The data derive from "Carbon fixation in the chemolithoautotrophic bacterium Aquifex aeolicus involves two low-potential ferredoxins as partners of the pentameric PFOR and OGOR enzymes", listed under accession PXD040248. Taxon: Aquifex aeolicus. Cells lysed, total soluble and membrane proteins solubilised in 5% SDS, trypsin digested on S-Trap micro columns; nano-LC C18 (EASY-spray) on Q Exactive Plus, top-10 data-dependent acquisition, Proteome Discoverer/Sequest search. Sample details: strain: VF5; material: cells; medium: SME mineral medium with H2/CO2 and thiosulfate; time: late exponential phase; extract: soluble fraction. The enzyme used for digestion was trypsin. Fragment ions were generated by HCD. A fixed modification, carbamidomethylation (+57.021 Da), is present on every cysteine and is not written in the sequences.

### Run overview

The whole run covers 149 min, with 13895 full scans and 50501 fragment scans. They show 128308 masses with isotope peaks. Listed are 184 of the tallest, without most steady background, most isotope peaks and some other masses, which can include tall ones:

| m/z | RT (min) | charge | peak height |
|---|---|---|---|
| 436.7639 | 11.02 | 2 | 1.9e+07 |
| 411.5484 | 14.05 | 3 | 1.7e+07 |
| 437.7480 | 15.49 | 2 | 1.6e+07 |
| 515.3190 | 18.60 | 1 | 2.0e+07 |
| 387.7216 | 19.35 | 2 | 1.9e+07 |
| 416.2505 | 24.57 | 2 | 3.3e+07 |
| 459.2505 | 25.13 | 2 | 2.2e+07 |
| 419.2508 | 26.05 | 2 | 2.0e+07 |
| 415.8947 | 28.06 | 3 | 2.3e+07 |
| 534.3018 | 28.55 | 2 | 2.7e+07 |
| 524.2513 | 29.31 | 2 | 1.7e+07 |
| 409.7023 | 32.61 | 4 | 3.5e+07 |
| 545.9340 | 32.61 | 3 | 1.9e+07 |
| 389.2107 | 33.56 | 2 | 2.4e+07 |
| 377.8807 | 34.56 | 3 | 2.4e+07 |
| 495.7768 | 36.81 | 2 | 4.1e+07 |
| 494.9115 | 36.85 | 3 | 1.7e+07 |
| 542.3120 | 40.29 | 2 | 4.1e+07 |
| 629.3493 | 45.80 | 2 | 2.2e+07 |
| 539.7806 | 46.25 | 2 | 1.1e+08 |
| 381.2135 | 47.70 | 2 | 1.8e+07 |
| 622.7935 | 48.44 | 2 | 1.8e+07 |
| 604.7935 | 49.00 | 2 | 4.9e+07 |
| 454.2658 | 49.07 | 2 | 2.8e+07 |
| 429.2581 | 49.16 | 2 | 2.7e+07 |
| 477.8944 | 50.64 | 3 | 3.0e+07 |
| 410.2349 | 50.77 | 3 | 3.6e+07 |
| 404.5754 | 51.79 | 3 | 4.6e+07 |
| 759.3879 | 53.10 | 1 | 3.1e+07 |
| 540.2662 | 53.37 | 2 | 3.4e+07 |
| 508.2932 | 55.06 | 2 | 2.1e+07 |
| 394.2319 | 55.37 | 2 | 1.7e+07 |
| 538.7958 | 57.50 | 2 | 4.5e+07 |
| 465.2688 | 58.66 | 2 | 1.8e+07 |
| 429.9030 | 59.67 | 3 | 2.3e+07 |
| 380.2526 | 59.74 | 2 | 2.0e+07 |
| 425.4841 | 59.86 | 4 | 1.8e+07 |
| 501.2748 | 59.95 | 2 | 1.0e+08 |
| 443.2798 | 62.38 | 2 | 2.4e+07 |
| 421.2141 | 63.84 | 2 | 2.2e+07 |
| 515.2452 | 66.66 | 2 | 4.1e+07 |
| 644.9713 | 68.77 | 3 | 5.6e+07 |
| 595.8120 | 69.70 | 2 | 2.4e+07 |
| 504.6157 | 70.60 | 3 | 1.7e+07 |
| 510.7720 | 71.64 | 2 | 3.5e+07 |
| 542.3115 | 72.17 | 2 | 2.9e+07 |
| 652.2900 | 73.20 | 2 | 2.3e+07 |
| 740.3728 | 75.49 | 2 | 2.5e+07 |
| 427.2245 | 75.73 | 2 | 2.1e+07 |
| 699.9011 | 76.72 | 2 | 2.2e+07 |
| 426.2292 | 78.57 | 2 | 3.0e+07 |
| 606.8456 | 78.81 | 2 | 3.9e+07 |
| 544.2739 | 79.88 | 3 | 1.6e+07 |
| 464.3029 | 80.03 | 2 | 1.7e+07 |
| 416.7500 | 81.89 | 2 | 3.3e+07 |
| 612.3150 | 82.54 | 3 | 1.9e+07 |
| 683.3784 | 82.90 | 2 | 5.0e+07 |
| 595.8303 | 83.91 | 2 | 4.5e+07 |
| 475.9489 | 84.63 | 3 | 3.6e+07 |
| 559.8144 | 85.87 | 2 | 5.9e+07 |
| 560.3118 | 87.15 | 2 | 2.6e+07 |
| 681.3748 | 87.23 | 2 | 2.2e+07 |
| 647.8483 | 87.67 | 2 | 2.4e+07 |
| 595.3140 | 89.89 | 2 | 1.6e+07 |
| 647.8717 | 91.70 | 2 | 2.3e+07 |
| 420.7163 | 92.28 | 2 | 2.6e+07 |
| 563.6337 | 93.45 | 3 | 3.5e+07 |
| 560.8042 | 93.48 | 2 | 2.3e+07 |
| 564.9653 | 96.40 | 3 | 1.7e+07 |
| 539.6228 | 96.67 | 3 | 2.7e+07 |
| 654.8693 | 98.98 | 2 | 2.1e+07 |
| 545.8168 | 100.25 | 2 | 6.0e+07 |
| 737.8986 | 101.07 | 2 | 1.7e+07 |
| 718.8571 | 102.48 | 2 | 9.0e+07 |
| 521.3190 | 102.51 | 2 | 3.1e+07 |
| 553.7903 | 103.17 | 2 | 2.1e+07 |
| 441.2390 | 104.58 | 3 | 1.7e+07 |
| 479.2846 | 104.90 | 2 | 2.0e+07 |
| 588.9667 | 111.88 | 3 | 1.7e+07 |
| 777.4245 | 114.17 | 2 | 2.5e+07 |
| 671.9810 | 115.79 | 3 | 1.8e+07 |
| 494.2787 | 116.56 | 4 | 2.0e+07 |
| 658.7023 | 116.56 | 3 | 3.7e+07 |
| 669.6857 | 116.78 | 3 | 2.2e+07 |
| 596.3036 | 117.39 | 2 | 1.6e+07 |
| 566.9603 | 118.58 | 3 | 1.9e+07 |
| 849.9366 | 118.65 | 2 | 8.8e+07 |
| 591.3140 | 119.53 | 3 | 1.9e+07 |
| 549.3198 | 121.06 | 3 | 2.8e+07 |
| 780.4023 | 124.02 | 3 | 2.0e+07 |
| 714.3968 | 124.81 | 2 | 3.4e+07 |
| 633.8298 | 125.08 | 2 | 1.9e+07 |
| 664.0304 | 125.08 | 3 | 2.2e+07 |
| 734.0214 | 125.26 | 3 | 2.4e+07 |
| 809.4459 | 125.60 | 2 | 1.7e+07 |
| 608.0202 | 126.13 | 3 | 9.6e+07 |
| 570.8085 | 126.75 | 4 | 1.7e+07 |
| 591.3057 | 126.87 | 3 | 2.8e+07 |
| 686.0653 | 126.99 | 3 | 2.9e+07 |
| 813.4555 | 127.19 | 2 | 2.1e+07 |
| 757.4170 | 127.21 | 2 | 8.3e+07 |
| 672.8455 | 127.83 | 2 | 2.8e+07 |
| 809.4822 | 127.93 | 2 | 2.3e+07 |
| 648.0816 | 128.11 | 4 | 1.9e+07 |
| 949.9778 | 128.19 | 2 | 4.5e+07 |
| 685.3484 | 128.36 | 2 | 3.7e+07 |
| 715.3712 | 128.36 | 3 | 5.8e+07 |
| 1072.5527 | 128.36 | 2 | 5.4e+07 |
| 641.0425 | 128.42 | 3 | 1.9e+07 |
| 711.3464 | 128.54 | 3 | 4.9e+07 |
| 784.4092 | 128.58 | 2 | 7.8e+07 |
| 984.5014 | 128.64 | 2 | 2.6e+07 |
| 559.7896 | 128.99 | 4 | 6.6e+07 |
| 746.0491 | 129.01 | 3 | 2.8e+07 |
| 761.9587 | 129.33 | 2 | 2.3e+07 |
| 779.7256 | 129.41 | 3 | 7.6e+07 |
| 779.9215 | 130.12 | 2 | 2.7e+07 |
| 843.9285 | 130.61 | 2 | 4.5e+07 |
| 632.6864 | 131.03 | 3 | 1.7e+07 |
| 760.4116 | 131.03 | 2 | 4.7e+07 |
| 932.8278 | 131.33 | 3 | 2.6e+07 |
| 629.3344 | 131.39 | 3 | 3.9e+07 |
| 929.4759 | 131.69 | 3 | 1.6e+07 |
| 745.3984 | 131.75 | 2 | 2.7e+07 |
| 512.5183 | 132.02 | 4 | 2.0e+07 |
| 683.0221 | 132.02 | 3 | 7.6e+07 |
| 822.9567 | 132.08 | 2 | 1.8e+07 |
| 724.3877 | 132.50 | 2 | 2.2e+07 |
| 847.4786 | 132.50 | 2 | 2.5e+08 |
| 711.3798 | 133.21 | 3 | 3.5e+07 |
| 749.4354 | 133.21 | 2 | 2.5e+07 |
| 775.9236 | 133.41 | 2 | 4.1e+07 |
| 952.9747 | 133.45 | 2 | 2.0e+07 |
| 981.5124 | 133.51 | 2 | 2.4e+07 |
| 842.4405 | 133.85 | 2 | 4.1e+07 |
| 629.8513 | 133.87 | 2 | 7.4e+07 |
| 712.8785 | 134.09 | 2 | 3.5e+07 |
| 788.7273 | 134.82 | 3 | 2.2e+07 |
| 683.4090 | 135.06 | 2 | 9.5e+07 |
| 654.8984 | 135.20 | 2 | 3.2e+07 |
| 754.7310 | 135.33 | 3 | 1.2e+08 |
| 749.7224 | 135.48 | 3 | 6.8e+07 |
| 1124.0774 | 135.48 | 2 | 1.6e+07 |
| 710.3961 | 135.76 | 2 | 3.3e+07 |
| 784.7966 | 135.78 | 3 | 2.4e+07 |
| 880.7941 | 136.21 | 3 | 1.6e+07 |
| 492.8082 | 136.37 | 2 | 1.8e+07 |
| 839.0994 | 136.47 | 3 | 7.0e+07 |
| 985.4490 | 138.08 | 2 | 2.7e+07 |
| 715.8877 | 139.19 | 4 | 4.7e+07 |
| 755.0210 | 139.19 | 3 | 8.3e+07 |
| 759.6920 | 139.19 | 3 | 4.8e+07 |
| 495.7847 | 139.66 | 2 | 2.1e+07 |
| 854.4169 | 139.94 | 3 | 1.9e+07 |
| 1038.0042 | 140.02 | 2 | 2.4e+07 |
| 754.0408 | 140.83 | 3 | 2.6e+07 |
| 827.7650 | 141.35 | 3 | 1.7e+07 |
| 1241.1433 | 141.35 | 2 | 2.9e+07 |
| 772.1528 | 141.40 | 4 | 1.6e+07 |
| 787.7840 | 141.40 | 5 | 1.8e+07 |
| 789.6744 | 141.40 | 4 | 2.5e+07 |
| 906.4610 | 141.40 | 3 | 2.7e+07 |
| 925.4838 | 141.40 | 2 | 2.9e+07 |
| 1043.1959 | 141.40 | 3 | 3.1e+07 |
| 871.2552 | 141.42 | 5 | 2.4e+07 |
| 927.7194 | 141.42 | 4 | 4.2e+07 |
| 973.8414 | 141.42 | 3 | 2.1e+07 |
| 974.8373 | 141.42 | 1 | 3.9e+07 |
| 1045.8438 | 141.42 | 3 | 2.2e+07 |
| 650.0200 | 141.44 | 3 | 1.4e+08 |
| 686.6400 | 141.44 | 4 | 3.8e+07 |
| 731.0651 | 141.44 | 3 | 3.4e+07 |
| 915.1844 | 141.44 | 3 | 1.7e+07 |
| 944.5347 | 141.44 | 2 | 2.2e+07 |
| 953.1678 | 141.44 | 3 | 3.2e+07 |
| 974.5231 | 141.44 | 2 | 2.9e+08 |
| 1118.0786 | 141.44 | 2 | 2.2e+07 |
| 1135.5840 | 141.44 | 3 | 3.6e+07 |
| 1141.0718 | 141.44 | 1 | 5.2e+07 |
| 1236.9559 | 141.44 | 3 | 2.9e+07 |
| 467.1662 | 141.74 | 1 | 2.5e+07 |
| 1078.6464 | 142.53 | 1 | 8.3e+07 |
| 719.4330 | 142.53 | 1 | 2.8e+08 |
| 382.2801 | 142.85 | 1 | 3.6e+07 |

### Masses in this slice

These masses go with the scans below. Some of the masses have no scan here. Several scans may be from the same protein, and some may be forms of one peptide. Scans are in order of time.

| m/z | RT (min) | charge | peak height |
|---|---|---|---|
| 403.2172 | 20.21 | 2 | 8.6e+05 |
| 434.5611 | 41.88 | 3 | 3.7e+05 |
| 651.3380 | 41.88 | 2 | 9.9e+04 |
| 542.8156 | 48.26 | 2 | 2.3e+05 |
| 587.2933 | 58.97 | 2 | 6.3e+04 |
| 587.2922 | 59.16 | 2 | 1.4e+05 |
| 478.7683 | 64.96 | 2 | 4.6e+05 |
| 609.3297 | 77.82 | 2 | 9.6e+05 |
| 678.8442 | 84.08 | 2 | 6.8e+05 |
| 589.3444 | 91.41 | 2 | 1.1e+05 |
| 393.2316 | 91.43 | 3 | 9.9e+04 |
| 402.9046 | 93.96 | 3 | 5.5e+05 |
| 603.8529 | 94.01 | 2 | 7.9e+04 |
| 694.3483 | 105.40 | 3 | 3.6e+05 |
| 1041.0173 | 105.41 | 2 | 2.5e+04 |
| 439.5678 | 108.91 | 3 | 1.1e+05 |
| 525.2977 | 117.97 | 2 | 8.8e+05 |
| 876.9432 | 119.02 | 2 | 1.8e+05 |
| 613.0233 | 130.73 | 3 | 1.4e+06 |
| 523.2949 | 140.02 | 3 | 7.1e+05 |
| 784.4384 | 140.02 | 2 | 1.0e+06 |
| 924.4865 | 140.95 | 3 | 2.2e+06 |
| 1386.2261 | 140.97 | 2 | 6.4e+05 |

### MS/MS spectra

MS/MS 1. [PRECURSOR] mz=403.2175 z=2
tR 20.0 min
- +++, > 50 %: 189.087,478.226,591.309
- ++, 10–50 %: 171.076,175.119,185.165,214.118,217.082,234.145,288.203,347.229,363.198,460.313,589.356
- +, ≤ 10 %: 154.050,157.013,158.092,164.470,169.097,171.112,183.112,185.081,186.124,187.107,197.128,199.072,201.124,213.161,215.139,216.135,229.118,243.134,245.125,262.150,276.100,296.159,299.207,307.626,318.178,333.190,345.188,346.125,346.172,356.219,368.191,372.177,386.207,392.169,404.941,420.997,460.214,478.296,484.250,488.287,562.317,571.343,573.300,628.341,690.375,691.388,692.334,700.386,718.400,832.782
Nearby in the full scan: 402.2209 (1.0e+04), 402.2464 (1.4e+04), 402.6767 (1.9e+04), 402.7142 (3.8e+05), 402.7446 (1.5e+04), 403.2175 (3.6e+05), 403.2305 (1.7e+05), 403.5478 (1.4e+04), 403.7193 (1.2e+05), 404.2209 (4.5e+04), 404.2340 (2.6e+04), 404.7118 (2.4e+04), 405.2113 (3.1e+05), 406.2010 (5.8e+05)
Fragment ions: 189.087: a2 | 199.072: b2-H2O | 216.135: y2-H2O | 217.082: b2 | 234.145: y2 | 346.125: b3 | 347.229: y3 | 356.219: internal EII | 372.177: internal EEI | 460.313: y4 | 571.343: y5-H2O | 589.356: y5 | 700.386: y6-H2O | 718.400: y6
Likeliest peptide: SEEIISK
How sure: fairly confident, 95%
From: Aminomethyltransferase (gcvT, O67441)
Likely interfering peptide: GGVIDTSR (2+), giving 175.119: y1 | 214.118: b3 | 262.150: y2 | 363.198: y3 | 478.226: y4 | 591.309: y5 | 690.375: y6

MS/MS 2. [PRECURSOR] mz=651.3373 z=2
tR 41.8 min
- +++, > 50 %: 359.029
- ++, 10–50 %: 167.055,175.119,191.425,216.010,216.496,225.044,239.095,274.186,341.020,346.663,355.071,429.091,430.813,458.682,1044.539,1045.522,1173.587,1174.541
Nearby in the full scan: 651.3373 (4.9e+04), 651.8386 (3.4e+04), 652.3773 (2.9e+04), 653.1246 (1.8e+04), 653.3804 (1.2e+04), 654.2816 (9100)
Fragment ions: 175.119: y1 | 274.186: y2 | 1044.539: y9 | 1173.587: y10
Likeliest peptide: KEGNEVEIEVR
How sure: fairly confident, 90%
From: Aminomethyltransferase (gcvT, O67441)

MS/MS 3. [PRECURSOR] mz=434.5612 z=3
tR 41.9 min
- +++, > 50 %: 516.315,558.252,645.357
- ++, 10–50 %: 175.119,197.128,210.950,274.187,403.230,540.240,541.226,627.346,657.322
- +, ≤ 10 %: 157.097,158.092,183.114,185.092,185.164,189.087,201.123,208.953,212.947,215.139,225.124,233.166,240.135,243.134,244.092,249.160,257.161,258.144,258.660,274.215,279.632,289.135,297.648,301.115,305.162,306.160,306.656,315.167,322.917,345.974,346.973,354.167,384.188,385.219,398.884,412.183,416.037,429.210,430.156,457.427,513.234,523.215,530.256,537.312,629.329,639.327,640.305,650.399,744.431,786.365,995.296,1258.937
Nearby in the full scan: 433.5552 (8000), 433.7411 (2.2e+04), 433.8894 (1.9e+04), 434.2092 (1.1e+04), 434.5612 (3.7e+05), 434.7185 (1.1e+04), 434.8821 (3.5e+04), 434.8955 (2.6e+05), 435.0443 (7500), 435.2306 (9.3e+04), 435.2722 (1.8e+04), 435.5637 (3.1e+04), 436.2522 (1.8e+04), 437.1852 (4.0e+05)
Fragment ions: 158.092: y1-NH3 | 175.119: y1 | 215.139: internal EI-CO | 225.124: internal EI-H2O | 240.135: b2-H2O | 243.134: internal EI | 244.092: internal NE | 257.161: y2-NH3 | 258.144: b2 | 258.660: y4++ | 274.187: y2 | 279.632: b5++ | 301.115: internal EGN | 315.167: b3 | 385.219: y3-H2O | 403.230: y3 | 412.183: b4-NH3 | 429.210: b4 | 430.156: internal EGNE | 516.315: y4 | 530.256: a5 | 540.240: b5-H2O | 541.226: b5-NH3 | 558.252: b5 | 627.346: y5-H2O | 629.329: a6 | 645.357: y5 | 657.322: b6 | 744.431: y6 | 786.365: b7
Likeliest peptide: KEGNEVEIEVR
How sure: confident, 99%
From: Aminomethyltransferase (gcvT, O67441)

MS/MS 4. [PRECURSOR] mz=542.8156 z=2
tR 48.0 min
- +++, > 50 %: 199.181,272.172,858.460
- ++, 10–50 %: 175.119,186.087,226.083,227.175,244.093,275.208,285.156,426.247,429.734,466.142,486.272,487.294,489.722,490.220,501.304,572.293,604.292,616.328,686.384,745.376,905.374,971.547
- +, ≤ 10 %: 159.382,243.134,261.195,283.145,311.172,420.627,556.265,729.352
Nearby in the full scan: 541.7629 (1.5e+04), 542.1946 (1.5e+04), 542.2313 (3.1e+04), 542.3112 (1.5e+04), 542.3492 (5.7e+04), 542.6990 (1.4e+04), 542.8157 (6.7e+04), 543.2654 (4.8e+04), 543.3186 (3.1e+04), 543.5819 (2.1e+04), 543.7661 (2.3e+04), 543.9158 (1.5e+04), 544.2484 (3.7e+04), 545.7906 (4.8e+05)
Fragment ions: 199.181: a2 | 227.175: b2 | 243.134: internal IE | 275.208: y2 | 429.734: y7++ | 486.272: y8++ | 501.304: y4 | 616.328: y5 | 745.376: y6 | 858.460: y7 | 971.547: y8
Likeliest peptide: LLIEDPEKK
How sure: confident, 99%
From: Aminomethyltransferase (gcvT, O67441)

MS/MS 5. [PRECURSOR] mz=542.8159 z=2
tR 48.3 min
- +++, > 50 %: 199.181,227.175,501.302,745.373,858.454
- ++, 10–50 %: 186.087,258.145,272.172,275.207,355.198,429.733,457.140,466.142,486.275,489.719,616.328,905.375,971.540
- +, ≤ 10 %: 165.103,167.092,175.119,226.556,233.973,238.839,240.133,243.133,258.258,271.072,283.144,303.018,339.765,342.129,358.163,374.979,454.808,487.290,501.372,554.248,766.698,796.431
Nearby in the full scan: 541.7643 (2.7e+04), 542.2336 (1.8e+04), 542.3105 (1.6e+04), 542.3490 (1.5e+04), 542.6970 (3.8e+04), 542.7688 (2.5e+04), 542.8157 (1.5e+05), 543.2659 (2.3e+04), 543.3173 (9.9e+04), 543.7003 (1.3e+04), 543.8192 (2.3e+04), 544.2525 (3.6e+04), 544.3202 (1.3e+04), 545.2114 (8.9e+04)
Same precursor as scan 4 and at about the same time. The peaks in common include that scan's y2, y4, y5, y6, y7, y7++, y8 and y8++.
Fragment ions: 199.181: a2 | 227.175: b2 | 240.133: internal EK-H2O | 243.133: internal IE | 258.145: internal EK | 275.207: y2 | 342.129: internal EDP | 355.198: internal PEK | 358.163: internal IED | 429.733: y7++ | 486.275: y8++ | 501.302: y4 | 616.328: y5 | 745.373: y6 | 858.454: y7 | 971.540: y8
Likeliest peptide: LLIEDPEKK
How sure: confident, 99%
From: Aminomethyltransferase (gcvT, O67441)

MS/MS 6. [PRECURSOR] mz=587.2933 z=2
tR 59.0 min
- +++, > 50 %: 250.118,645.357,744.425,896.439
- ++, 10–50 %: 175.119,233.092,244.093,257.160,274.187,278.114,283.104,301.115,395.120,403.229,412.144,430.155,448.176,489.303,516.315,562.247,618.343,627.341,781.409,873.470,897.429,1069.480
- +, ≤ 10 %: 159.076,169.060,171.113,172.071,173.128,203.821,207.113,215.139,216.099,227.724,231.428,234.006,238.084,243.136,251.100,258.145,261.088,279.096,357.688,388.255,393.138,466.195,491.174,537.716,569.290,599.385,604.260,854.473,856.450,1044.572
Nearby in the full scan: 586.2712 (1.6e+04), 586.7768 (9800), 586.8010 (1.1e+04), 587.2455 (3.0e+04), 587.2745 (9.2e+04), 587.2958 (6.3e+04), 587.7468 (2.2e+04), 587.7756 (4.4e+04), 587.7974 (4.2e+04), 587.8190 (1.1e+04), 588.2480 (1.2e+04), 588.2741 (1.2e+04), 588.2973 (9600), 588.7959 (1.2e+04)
Relative to scan 3, the neutral mass is about 128.09 Da lighter. The peaks in common include scan 3's y1, y2, y3, y4, y5 and y6. Shifted by that mass: that scan's b4 to 301.115 (b3 here), b5 to 430.155 (b4 here).
Fragment ions: 159.076: a2 | 169.060: b2-H2O | 172.071: internal GN | 175.119: y1 | 215.139: internal EI-CO | 216.099: internal NE-CO | 243.136: internal EI | 244.093: internal NE | 257.160: y2-NH3 | 274.187: y2 | 283.104: b3-H2O | 301.115: b3 | 403.229: y3 | 412.144: b4-H2O | 430.155: b4 | 516.315: y4 | 627.341: y5-H2O | 645.357: y5 | 744.425: y6 | 873.470: y7
Likeliest peptide: EGNEVEIEVR
How sure: confident, 99%
From: Aminomethyltransferase (gcvT, O67441)
Likely interfering peptide: NYDYETLQK (2+), giving 278.114: b2 | 388.255: y3 | 393.138: b3 | 489.303: y4 | 618.343: y5 | 781.409: y6 | 896.439: y7

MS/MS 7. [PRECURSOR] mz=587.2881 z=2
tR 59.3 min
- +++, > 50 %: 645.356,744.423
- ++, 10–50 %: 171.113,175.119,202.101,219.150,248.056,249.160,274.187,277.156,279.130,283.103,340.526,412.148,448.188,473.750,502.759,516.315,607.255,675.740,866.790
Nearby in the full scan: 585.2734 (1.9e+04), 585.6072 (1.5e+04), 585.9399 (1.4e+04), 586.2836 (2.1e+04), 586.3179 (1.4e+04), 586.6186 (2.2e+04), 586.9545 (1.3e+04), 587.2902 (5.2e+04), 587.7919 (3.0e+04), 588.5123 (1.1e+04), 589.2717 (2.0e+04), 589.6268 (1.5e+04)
Same precursor as scan 6 and at about the same time. Shared peaks include scan 6's y1, y2, y4, y5 and y6.
Fragment ions: 175.119: y1 | 274.187: y2 | 283.103: b3-H2O | 412.148: b4-H2O | 516.315: y4 | 645.356: y5 | 744.423: y6
Likeliest peptide: EGNEVEIEVR
How sure: confident, 99%
From: Aminomethyltransferase (gcvT, O67441)

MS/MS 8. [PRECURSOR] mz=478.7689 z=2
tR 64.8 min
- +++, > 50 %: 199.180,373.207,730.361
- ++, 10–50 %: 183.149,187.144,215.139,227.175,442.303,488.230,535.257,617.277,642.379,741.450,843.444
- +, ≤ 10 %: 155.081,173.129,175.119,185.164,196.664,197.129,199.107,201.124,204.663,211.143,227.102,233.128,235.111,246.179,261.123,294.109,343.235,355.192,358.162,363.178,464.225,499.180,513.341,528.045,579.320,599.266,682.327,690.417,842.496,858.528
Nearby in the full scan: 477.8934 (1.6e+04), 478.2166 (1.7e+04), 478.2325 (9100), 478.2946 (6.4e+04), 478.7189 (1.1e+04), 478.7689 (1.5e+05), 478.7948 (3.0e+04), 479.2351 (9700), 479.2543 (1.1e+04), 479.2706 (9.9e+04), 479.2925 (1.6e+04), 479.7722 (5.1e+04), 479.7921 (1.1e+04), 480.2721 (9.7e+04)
Relative to scan 4, this peptide measures about 128.09 Da lighter. Recurring here: scan 4's b2. Moved by the same mass: that scan's y4 to 373.207 (y3 here), y5 to 488.230 (y4 here), y6 to 617.277 (y5 here), y7 to 730.361 (y6 here), y8 to 843.444 (y7 here).
Fragment ions: 199.107: internal PE-CO | 199.180: a2 | 227.102: internal PE | 227.175: b2 | 358.162: internal IED | 373.207: y3 | 488.230: y4 | 599.266: y5-H2O | 617.277: y5 | 730.361: y6 | 843.444: y7
Likeliest peptide: LLIEDPEK
How sure: confident, 99%
From: Aminomethyltransferase (gcvT, O67441)
Likely interfering peptide: ITVEAPVVK (2+), giving 215.139: b2 | 246.179: y2 | 442.303: y4 | 513.341: y5 | 642.379: y6 | 741.450: y7 | 842.496: y8

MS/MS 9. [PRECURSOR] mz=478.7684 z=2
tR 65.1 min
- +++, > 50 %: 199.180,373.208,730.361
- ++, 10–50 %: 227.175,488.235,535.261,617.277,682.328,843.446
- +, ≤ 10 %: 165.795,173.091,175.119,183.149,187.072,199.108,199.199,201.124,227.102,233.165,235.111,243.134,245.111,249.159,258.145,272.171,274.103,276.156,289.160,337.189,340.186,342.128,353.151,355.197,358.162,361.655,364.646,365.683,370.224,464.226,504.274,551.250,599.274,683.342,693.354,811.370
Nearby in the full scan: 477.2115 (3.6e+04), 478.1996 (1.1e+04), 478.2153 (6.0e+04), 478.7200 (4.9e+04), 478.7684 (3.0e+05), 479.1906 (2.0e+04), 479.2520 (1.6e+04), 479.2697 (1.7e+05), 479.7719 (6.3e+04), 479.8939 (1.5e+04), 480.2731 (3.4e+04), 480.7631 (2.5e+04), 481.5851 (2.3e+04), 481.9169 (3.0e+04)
Same precursor as scan 8 and at about the same time. Shared peaks include scan 8's b2, y3, y4, y5, y6 and y7.
Fragment ions: 199.108: internal PE-CO | 199.180: a2 | 227.102: internal PE | 227.175: b2 | 243.134: internal IE | 258.145: y2-H2O | 276.156: y2 | 342.128: internal EDP | 355.197: y3-H2O | 358.162: internal IED | 365.683: y6++ | 373.208: y3 | 488.235: y4 | 617.277: y5 | 730.361: y6 | 843.446: y7
Likeliest peptide: LLIEDPEK
How sure: confident, 99%
From: Aminomethyltransferase (gcvT, O67441)

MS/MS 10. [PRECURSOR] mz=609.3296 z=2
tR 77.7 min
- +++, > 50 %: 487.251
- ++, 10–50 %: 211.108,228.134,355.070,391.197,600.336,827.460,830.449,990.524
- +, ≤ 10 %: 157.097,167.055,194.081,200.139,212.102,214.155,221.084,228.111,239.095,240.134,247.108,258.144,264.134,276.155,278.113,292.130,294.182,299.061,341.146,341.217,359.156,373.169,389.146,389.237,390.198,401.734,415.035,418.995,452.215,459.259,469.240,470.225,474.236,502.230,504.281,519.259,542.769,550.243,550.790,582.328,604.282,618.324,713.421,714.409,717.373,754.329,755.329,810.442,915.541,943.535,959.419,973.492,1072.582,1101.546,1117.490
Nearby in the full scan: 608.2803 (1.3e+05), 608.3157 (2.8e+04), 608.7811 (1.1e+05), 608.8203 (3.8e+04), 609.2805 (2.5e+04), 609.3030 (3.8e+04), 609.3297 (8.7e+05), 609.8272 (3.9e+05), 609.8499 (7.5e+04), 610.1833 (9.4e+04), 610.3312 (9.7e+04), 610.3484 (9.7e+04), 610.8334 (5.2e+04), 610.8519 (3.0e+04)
Fragment ions: 200.139: a2 | 211.108: b2-NH3 | 212.102: internal PN | 228.134: b2 | 258.144: y2-H2O | 264.134: internal QY-CO | 276.155: y2 | 278.113: internal YN | 292.130: internal QY | 341.146: internal PNE | 341.217: internal NLL | 373.169: y3-NH3 | 390.198: y3 | 391.197: b3 | 469.240: y4-H2O | 470.225: y4-NH3 | 487.251: y4 | 504.281: internal YNLL | 519.259: internal QYNL | 550.790: y9-H2O++ | 582.328: y5-H2O | 600.336: y5 | 618.324: b5 | 713.421: y6 | 810.442: b7-H2O | 827.460: y7 | 973.492: y8-NH3 | 990.524: y8
Likeliest peptide: VQYNLLPNEK
How sure: confident, 99%
From: Aminomethyltransferase (gcvT, O67441)

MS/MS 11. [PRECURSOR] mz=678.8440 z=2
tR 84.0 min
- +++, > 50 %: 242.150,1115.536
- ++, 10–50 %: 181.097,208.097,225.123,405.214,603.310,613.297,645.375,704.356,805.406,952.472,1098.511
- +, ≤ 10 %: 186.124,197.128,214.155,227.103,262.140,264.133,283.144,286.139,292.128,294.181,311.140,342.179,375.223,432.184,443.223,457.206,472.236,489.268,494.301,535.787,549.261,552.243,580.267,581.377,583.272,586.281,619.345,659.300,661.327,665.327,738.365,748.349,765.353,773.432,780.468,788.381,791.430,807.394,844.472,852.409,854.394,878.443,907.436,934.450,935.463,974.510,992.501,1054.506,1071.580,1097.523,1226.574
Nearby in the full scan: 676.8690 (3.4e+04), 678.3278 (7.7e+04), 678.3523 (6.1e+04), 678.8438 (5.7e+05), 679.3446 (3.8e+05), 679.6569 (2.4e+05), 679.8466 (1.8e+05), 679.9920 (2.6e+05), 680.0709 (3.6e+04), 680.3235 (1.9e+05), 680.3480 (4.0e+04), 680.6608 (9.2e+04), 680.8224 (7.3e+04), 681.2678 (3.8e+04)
Fragment ions: 214.155: a2 | 225.123: b2-NH3 | 242.150: b2 | 262.140: y2 | 264.133: internal QY-CO | 283.144: internal YF-CO | 292.128: internal QY | 311.140: internal YF | 342.179: internal NNL | 375.223: y3 | 405.214: b3 | 443.223: internal TNNL | 457.206: internal NNLD | 472.236: y4-NH3 | 489.268: y4 | 549.261: y9-H2O++ | 586.281: y5-NH3 | 603.310: y5 | 613.297: y10-H2O++ | 704.356: y6 | 788.381: y7-NH3 | 805.406: y7 | 952.472: y8 | 1097.523: y9-H2O | 1098.511: y9-NH3 | 1115.536: y9 | 1226.574: y10-NH3
Likeliest peptide: LQYFTTNNLDK
How sure: confident, 99%
From: Aminomethyltransferase (gcvT, O67441)

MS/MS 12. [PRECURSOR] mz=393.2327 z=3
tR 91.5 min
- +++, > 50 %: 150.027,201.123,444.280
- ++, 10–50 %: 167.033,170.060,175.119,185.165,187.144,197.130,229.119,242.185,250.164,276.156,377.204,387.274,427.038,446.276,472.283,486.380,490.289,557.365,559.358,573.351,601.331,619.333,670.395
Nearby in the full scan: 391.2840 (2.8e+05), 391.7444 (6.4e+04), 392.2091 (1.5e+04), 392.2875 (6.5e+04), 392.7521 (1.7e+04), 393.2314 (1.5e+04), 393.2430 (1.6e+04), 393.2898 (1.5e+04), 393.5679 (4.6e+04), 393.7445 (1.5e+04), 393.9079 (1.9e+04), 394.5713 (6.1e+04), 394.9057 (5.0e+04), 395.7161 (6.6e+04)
Fragment ions: 242.185: b2 | 276.156: y2 | 377.204: y3 | 446.276: b4 | 472.283: y4-H2O | 490.289: y4 | 559.358: b5 | 619.333: y5 | 670.395: b6-H2O
Likeliest peptide: KLFGLELTEK
How sure: confident, 99%
From: Aminomethyltransferase (gcvT, O67441)

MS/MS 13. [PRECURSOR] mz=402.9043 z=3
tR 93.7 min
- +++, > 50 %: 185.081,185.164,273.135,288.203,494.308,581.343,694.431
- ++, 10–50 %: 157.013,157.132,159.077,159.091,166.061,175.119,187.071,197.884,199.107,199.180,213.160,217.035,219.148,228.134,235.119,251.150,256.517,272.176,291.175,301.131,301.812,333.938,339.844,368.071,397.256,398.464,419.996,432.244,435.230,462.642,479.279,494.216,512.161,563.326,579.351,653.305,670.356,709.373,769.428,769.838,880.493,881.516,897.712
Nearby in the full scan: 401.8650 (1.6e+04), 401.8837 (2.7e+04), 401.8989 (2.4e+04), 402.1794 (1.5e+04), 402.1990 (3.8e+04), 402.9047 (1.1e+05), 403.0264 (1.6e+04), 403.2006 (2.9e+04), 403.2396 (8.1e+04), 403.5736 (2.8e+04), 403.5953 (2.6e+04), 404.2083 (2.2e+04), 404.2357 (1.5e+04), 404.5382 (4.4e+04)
Fragment ions: 159.091: Imm-W | 185.164: a2 | 213.160: b2 | 291.175: y5++ | 397.256: y3 | 432.244: y7-NH3++ | 494.308: y4 | 563.326: y5-H2O | 581.343: y5 | 694.431: y6 | 880.493: y7
Likeliest peptide: VINWLSPHLK
How sure: confident, 99%
From: Aminomethyltransferase (gcvT, O67441)

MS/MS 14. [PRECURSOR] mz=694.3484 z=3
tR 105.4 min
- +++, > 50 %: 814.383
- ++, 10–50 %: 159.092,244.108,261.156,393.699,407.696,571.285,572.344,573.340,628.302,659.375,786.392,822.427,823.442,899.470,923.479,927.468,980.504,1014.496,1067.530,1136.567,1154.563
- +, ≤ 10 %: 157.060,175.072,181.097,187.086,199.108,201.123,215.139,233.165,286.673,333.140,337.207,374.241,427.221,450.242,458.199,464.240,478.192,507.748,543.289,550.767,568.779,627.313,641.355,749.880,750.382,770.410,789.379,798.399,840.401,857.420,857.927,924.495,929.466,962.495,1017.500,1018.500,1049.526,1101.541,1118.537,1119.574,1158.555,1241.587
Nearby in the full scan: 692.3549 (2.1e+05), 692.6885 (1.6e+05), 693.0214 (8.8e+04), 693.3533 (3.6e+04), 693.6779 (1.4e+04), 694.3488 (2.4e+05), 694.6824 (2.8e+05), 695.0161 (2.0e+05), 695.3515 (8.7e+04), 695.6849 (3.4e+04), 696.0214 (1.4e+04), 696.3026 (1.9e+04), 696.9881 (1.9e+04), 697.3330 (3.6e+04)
Fragment ions: 157.060: internal SS-H2O | 159.092: Imm-W | 175.072: internal SS | 181.097: internal PT-H2O | 199.108: internal PT | 201.123: internal IS | 215.139: internal TL | 244.108: internal GW | 261.156: y2 | 286.673: y5++ | 333.140: internal SSGT | 374.241: y3 | 407.696: b7++ | 458.199: b4 | 464.240: b8++ | 507.748: b9++ | 543.289: a5 | 568.779: y11-H2O++ | 571.285: b5 | 572.344: y5 | 628.302: b6 | 641.355: y6-H2O | 659.375: y6 | 786.392: a7 | 814.383: b7 | 822.427: y7 | 899.470: a8 | 923.479: y8 | 927.468: b8 | 962.495: y9-H2O | 980.504: y9 | 1014.496: b9 | 1049.526: y10-H2O | 1067.530: y10 | 1101.541: b10 | 1136.567: y11-H2O | 1154.563: y11 | 1158.555: b11 | 1241.587: b12-H2O
Likeliest peptide: GDREIGWISSGTYSPTLNK
How sure: confident, 99%
From: Aminomethyltransferase (gcvT, O67441)

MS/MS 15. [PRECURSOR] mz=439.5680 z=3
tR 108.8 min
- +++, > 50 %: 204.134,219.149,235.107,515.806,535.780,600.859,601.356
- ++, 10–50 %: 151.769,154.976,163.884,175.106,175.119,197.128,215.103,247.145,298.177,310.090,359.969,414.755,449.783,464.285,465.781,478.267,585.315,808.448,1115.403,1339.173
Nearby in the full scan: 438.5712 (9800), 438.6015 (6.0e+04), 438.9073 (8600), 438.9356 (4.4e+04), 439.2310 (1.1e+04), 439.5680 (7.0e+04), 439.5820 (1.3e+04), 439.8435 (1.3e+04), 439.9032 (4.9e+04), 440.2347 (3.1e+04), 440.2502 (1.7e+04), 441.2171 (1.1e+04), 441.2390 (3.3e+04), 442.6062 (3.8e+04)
Fragment ions: 204.134: y2 | 219.149: a2 | 247.145: b2 | 464.285: y4 | 478.267: y8++ | 535.780: y9++ | 585.315: y10++ | 808.448: y7
Likeliest peptide: FVDFSKEFIGK
How sure: confident, 99%
From: Aminomethyltransferase (gcvT, O67441)

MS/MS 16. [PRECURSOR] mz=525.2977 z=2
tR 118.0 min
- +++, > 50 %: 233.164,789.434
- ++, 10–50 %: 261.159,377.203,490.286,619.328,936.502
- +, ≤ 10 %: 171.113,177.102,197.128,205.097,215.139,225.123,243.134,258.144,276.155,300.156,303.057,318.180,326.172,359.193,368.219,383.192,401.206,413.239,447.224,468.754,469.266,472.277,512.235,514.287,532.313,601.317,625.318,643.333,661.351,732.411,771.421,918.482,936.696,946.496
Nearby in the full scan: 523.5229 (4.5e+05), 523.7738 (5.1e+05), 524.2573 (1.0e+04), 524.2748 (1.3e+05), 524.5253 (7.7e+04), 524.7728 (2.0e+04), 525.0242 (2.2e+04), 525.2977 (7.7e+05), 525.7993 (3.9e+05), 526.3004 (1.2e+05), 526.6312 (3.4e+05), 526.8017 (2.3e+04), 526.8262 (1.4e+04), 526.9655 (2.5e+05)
Relative to scan 12, this peptide measures about 128.10 Da lighter. Shared peaks include scan 12's y2, y3, y4 and y5. Moved by the same mass: that scan's b4 to 318.180 (b3 here).
Fragment ions: 171.113: internal GL | 177.102: internal FG-CO | 197.128: internal LT-H2O | 205.097: internal FG | 215.139: internal LT | 225.123: internal LE-H2O | 233.164: a2 | 243.134: internal LE | 258.144: y2-H2O | 261.159: b2 | 276.155: y2 | 300.156: internal GLE | 318.180: b3 | 359.193: y3-H2O | 377.203: y3 | 413.239: internal GLEL | 447.224: internal FGLE | 468.754: y8++ | 472.277: y4-H2O | 490.286: y4 | 601.317: y5-H2O | 619.328: y5 | 732.411: y6 | 771.421: y7-H2O | 789.434: y7 | 918.482: y8-H2O | 936.502: y8
Likeliest peptide: LFGLELTEK
How sure: confident, 99%
From: Aminomethyltransferase (gcvT, O67441)

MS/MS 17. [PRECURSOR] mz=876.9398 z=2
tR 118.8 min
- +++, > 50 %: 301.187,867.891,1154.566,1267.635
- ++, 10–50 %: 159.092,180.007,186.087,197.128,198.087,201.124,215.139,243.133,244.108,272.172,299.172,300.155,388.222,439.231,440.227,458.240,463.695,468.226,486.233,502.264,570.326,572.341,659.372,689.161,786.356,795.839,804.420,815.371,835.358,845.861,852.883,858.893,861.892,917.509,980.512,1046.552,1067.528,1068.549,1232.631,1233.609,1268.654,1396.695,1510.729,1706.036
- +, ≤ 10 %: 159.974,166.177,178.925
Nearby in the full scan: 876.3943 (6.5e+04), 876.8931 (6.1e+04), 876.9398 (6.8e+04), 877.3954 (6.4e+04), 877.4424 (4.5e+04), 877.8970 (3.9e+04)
Relative to scan 14, the neutral mass is about 328.16 Da lighter. The peaks in common include that scan's y5, y6, y9, y10 and y11. Moved by the same mass: that scan's b5 to 243.133 (b2 here), b7 to 486.233 (b4 here).
Fragment ions: 159.092: Imm-W | 215.139: a2 | 243.133: b2 | 300.155: b3 | 458.240: a4 | 468.226: b4-H2O | 486.233: b4 | 572.341: y5 | 659.372: y6 | 804.420: y7-H2O | 980.512: y9 | 1067.528: y10 | 1154.566: y11 | 1267.635: y12 | 1510.729: y14
Likeliest peptide: EIGWISSGTYSPTLNK
How sure: confident, 99%
From: Aminomethyltransferase (gcvT, O67441)

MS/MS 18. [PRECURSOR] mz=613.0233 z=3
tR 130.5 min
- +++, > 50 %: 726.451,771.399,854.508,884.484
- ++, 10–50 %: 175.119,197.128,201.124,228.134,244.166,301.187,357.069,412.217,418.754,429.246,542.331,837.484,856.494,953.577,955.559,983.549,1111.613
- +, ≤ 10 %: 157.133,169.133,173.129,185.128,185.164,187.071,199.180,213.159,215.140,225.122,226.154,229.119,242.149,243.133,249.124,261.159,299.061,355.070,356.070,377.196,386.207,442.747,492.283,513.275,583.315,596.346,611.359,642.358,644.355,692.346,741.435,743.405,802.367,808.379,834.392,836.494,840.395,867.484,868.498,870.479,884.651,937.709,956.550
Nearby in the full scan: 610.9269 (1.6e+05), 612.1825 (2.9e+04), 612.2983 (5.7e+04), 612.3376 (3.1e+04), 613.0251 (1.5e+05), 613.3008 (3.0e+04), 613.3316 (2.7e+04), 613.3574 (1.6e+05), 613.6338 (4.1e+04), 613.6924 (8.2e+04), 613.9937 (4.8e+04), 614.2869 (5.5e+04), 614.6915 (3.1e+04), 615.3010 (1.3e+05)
Fragment ions: 157.133: internal IA-CO | 173.129: internal LS-CO | 185.128: internal IA | 185.164: internal LV-CO | 187.071: internal GE | 201.124: internal LS | 213.159: internal LV | 215.140: internal EL-CO | 225.122: internal EL-H2O | 226.154: y2-H2O | 228.134: internal VQ | 229.119: internal DL | 242.149: internal QI | 243.133: internal EL | 244.166: y2 | 301.187: y3 | 377.196: b7-H2O++ | 386.207: b7++ | 412.217: y4-NH3 | 429.246: y4 | 442.747: b8++ | 492.283: b9++ | 542.331: y5 | 596.346: y6-NH3 | 642.358: b6 | 726.451: y7 | 743.405: a7 | 771.399: b7 | 837.484: y8-NH3 | 854.508: y8 | 856.494: a8 | 884.484: b8 | 953.577: y9 | 955.559: a9 | 983.549: b9 | 1111.613: b10
Likeliest peptide: LRDLSGELVQIALQGPK
How sure: confident, 99%
From: Aminomethyltransferase (gcvT, O67441)

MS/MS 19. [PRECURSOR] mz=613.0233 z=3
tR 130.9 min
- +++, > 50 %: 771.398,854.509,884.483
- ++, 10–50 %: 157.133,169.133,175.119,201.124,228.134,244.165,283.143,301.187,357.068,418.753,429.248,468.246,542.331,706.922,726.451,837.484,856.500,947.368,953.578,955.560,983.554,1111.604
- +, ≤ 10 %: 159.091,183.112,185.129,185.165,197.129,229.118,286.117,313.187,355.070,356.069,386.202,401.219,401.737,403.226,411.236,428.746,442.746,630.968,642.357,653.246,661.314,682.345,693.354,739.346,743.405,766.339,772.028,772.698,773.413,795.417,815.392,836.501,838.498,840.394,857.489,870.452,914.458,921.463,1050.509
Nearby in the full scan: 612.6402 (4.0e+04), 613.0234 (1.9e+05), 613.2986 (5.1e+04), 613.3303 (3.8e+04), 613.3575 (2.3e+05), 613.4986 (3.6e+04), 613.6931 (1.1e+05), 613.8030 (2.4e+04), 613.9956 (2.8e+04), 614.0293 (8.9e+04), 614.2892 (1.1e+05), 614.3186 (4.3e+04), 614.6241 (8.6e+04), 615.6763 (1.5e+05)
Same precursor as scan 18 and at about the same time. Shared peaks include that scan's b10, y2, y3, y4, y5, y7, y8 and y9.
Fragment ions: 157.133: internal IA-CO | 183.112: internal LS-H2O | 185.129: internal IA | 201.124: internal LS | 228.134: internal VQ | 229.118: internal DL | 244.165: y2 | 301.187: y3 | 313.187: internal QIA | 386.202: b7++ | 411.236: y4-H2O | 429.248: y4 | 442.746: b8++ | 542.331: y5 | 642.357: b6 | 726.451: y7 | 743.405: a7 | 771.398: b7 | 837.484: y8-NH3 | 854.509: y8 | 884.483: b8 | 953.578: y9 | 955.560: a9 | 983.554: b9 | 1111.604: b10
Likeliest peptide: LRDLSGELVQIALQGPK
How sure: confident, 99%
From: Aminomethyltransferase (gcvT, O67441)

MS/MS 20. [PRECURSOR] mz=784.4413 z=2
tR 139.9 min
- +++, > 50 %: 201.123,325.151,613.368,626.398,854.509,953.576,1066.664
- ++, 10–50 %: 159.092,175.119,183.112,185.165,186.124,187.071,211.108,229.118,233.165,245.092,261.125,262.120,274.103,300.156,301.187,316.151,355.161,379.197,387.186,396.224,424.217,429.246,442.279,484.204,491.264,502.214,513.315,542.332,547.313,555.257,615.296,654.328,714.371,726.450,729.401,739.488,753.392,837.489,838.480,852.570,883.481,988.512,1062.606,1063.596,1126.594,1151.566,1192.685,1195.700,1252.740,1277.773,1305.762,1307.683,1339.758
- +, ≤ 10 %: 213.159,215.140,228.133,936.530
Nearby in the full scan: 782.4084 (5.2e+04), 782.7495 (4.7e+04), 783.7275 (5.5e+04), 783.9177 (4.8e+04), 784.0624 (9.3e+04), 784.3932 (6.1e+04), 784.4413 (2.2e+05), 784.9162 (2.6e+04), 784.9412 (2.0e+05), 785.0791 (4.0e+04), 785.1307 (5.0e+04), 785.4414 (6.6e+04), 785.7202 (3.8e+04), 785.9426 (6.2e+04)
Relative to scan 18, the neutral mass is about 269.18 Da lighter. Shared peaks include scan 18's y3, y4, y5, y7, y8 and y9. Moved by the same mass: scan 18's b7 to 502.214 (b5 here), b8 to 615.296 (b6 here), b9 to 714.371 (b7 here).
Fragment ions: 185.165: internal LV-CO | 187.071: internal GE | 201.123: a2 | 211.108: b2-H2O | 213.159: internal LV | 228.133: internal VQ | 229.118: b2 | 274.103: internal SGE | 300.156: internal GEL | 301.187: y3 | 316.151: b3 | 355.161: b4-H2O | 387.186: internal LSGE | 396.224: internal LQGP | 429.246: y4 | 484.204: b5-H2O | 502.214: b5 | 542.332: y5 | 613.368: y6 | 615.296: b6 | 714.371: b7 | 726.450: y7 | 837.489: y8-NH3 | 854.509: y8 | 953.576: y9 | 1066.664: y10 | 1195.700: y11 | 1252.740: y12 | 1307.683: b13-NH3 | 1339.758: y13
Likeliest peptide: DLSGELVQIALQGPK
How sure: confident, 99%
From: Aminomethyltransferase (gcvT, O67441)
Likely interfering peptide: VYTEDGYVEYDYLILAPGIR (3+), giving 175.119: y1 | 442.279: y4 | 513.315: y5 | 626.398: y6 | 852.570: y8

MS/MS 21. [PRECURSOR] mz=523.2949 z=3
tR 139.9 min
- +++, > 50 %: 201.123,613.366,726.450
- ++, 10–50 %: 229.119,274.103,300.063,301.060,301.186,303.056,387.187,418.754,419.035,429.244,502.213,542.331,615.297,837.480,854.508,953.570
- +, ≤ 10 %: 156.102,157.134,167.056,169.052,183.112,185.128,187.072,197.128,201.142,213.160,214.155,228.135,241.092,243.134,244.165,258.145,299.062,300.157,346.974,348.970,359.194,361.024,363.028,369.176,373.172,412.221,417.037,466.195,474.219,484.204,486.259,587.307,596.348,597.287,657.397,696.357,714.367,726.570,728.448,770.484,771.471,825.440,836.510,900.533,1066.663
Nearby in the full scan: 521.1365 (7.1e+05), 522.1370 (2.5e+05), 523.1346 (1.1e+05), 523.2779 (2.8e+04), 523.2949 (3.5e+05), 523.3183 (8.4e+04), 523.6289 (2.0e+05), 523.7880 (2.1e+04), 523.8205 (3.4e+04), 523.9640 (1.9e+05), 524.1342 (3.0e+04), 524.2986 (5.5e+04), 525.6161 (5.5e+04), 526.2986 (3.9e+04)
Same neutral mass as scan 20, at another charge and at about the same time. Recurring here: scan 20's y3, y4, y5, y6, y7, y8, y9 and y10.
Fragment ions: 157.134: internal IA-CO | 185.128: internal IA | 187.072: internal GE | 201.123: a2 | 213.160: internal LV | 228.135: internal VQ | 229.119: b2 | 243.134: internal EL | 244.165: y2 | 258.145: internal LSG | 274.103: internal SGE | 300.157: internal GEL | 301.186: y3 | 373.172: b4 | 387.187: internal LSGE | 412.221: y4-NH3 | 429.244: y4 | 474.219: a5 | 484.204: b5-H2O | 502.213: b5 | 542.331: y5 | 597.287: b6-H2O | 613.366: y6 | 615.297: b6 | 696.357: b7-H2O | 714.367: b7 | 726.450: y7 | 837.480: y8-NH3 | 854.508: y8 | 953.570: y9 | 1066.663: y10
Likeliest peptide: DLSGELVQIALQGPK
How sure: confident, 99%
From: Aminomethyltransferase (gcvT, O67441)

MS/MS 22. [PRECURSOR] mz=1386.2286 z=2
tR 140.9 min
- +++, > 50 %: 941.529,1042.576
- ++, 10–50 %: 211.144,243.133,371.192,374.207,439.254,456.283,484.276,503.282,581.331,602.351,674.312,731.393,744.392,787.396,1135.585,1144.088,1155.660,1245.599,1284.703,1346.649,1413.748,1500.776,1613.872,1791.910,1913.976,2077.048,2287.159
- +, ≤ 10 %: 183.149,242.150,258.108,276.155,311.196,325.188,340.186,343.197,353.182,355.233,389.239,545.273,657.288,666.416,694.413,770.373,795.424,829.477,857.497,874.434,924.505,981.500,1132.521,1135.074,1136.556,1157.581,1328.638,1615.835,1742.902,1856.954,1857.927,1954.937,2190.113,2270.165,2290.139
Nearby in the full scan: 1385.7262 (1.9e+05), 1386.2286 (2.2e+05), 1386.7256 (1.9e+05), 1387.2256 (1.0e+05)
Fragment ions: 183.149: internal LP-CO | 211.144: internal LP | 242.150: internal AGL | 243.133: b2 | 258.108: internal EAG | 276.155: y2 | 340.186: internal PIE | 343.197: a4 | 353.182: b4-H2O | 371.192: b4 | 374.207: internal PLY | 389.239: y3 | 439.254: internal PIEV | 456.283: a5 | 484.276: b5 | 503.282: y4 | 545.273: internal PLYGN | 581.331: b6 | 602.351: y5 | 666.416: a7 | 674.312: internal PLYGNE | 694.413: b7 | 731.393: y6 | 924.505: y8-NH3 | 941.529: y8 | 1042.576: y9 | 1135.074: y20-H2O++ | 1135.585: y20-H2O++ 13C | 1144.088: y20++ | 1155.660: y10 | 1157.581: b11 | 1284.703: y11 | 1413.748: y12 | 1500.776: y13 | 1613.872: y14 | 1742.902: y15 | 1856.954: y16 | 1913.976: y17 | 2077.048: y18 | 2190.113: y19 | 2287.159: y20
Likeliest peptide: IEAGLPLYGNELSEEITPIEVNLEK via the M+1 peak
How sure: confident, 99%
From: Aminomethyltransferase (gcvT, O67441)

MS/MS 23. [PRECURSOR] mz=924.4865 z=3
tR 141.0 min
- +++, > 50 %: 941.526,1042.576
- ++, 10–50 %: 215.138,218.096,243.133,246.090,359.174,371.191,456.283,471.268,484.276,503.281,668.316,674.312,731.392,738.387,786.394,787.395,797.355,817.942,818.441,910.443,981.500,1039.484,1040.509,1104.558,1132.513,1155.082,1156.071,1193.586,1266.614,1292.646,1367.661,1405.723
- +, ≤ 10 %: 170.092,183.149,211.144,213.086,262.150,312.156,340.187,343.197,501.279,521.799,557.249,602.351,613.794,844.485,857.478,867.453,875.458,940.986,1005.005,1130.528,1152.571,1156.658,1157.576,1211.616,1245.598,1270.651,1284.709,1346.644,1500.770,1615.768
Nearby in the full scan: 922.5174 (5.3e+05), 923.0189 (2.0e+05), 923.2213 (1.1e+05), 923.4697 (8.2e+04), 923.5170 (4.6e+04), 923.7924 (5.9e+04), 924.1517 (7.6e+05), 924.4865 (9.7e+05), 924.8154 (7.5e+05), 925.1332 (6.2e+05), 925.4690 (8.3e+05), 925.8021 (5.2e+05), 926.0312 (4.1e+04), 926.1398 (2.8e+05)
Fragment ions: 215.138: a2 | 243.133: b2 | 340.187: internal PIE | 343.197: a4 | 371.191: b4 | 456.283: a5 | 471.268: y8++ | 484.276: b5 | 503.281: y4 | 521.799: y9++ | 602.351: y5 | 674.312: internal PLYGNE | 731.392: y6 | 844.485: y7 | 857.478: b8 | 941.526: y8 | 1042.576: y9 | 1157.576: b11 | 1270.651: b12 | 1284.709: y11 | 1500.770: y13 | 1615.768: b15
Likeliest peptide: IEAGLPLYGNELSEEITPIEVNLEK via the M+1 peak
How sure: confident, 99%
From: Aminomethyltransferase (gcvT, O67441)

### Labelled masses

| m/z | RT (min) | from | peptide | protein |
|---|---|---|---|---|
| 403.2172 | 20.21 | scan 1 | SEEIISK | gcvT |
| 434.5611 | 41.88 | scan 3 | KEGNEVEIEVR | gcvT |
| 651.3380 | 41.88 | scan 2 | KEGNEVEIEVR | gcvT |
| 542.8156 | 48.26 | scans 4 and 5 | LLIEDPEKK | gcvT |
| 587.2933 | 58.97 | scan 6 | EGNEVEIEVR | gcvT |
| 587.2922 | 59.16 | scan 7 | EGNEVEIEVR | gcvT |
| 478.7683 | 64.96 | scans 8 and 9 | LLIEDPEK | gcvT |
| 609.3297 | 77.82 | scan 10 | VQYNLLPNEK | gcvT |
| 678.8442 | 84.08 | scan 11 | LQYFTTNNLDK | gcvT |
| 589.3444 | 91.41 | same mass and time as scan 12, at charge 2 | KLFGLELTEK | gcvT |
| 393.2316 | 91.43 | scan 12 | KLFGLELTEK | gcvT |
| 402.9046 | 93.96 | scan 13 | VINWLSPHLK | gcvT |
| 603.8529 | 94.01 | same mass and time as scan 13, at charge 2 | VINWLSPHLK | gcvT |
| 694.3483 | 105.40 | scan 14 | GDREIGWISSGTYSPTLNK | gcvT |
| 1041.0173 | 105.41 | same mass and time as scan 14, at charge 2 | GDREIGWISSGTYSPTLNK | gcvT |
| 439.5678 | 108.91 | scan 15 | FVDFSKEFIGK | gcvT |
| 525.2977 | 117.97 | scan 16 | LFGLELTEK | gcvT |
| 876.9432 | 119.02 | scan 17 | EIGWISSGTYSPTLNK | gcvT |
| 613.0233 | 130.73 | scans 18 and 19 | LRDLSGELVQIALQGPK | gcvT |
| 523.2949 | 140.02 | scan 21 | DLSGELVQIALQGPK | gcvT |
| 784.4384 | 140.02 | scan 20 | DLSGELVQIALQGPK | gcvT |
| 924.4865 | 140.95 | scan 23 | IEAGLPLYGNELSEEITPIEVNLEK via the M+1 peak | gcvT |
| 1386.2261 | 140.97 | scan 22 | IEAGLPLYGNELSEEITPIEVNLEK via the M+1 peak | gcvT |

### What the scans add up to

- Scans 1, 2, 3, 4, 5, 6, 7, 8, 9, 10, 11, 12, 13, 14, 15, 16, 17, 18, 19, 20, 21, 22 and 23: 16 peptides of Aminomethyltransferase (gcvT, O67441). These scans cover residues 59-78, 84-93, 122-155, 219-254, 265-274, 286-304 and 317-327 of its 350 residues.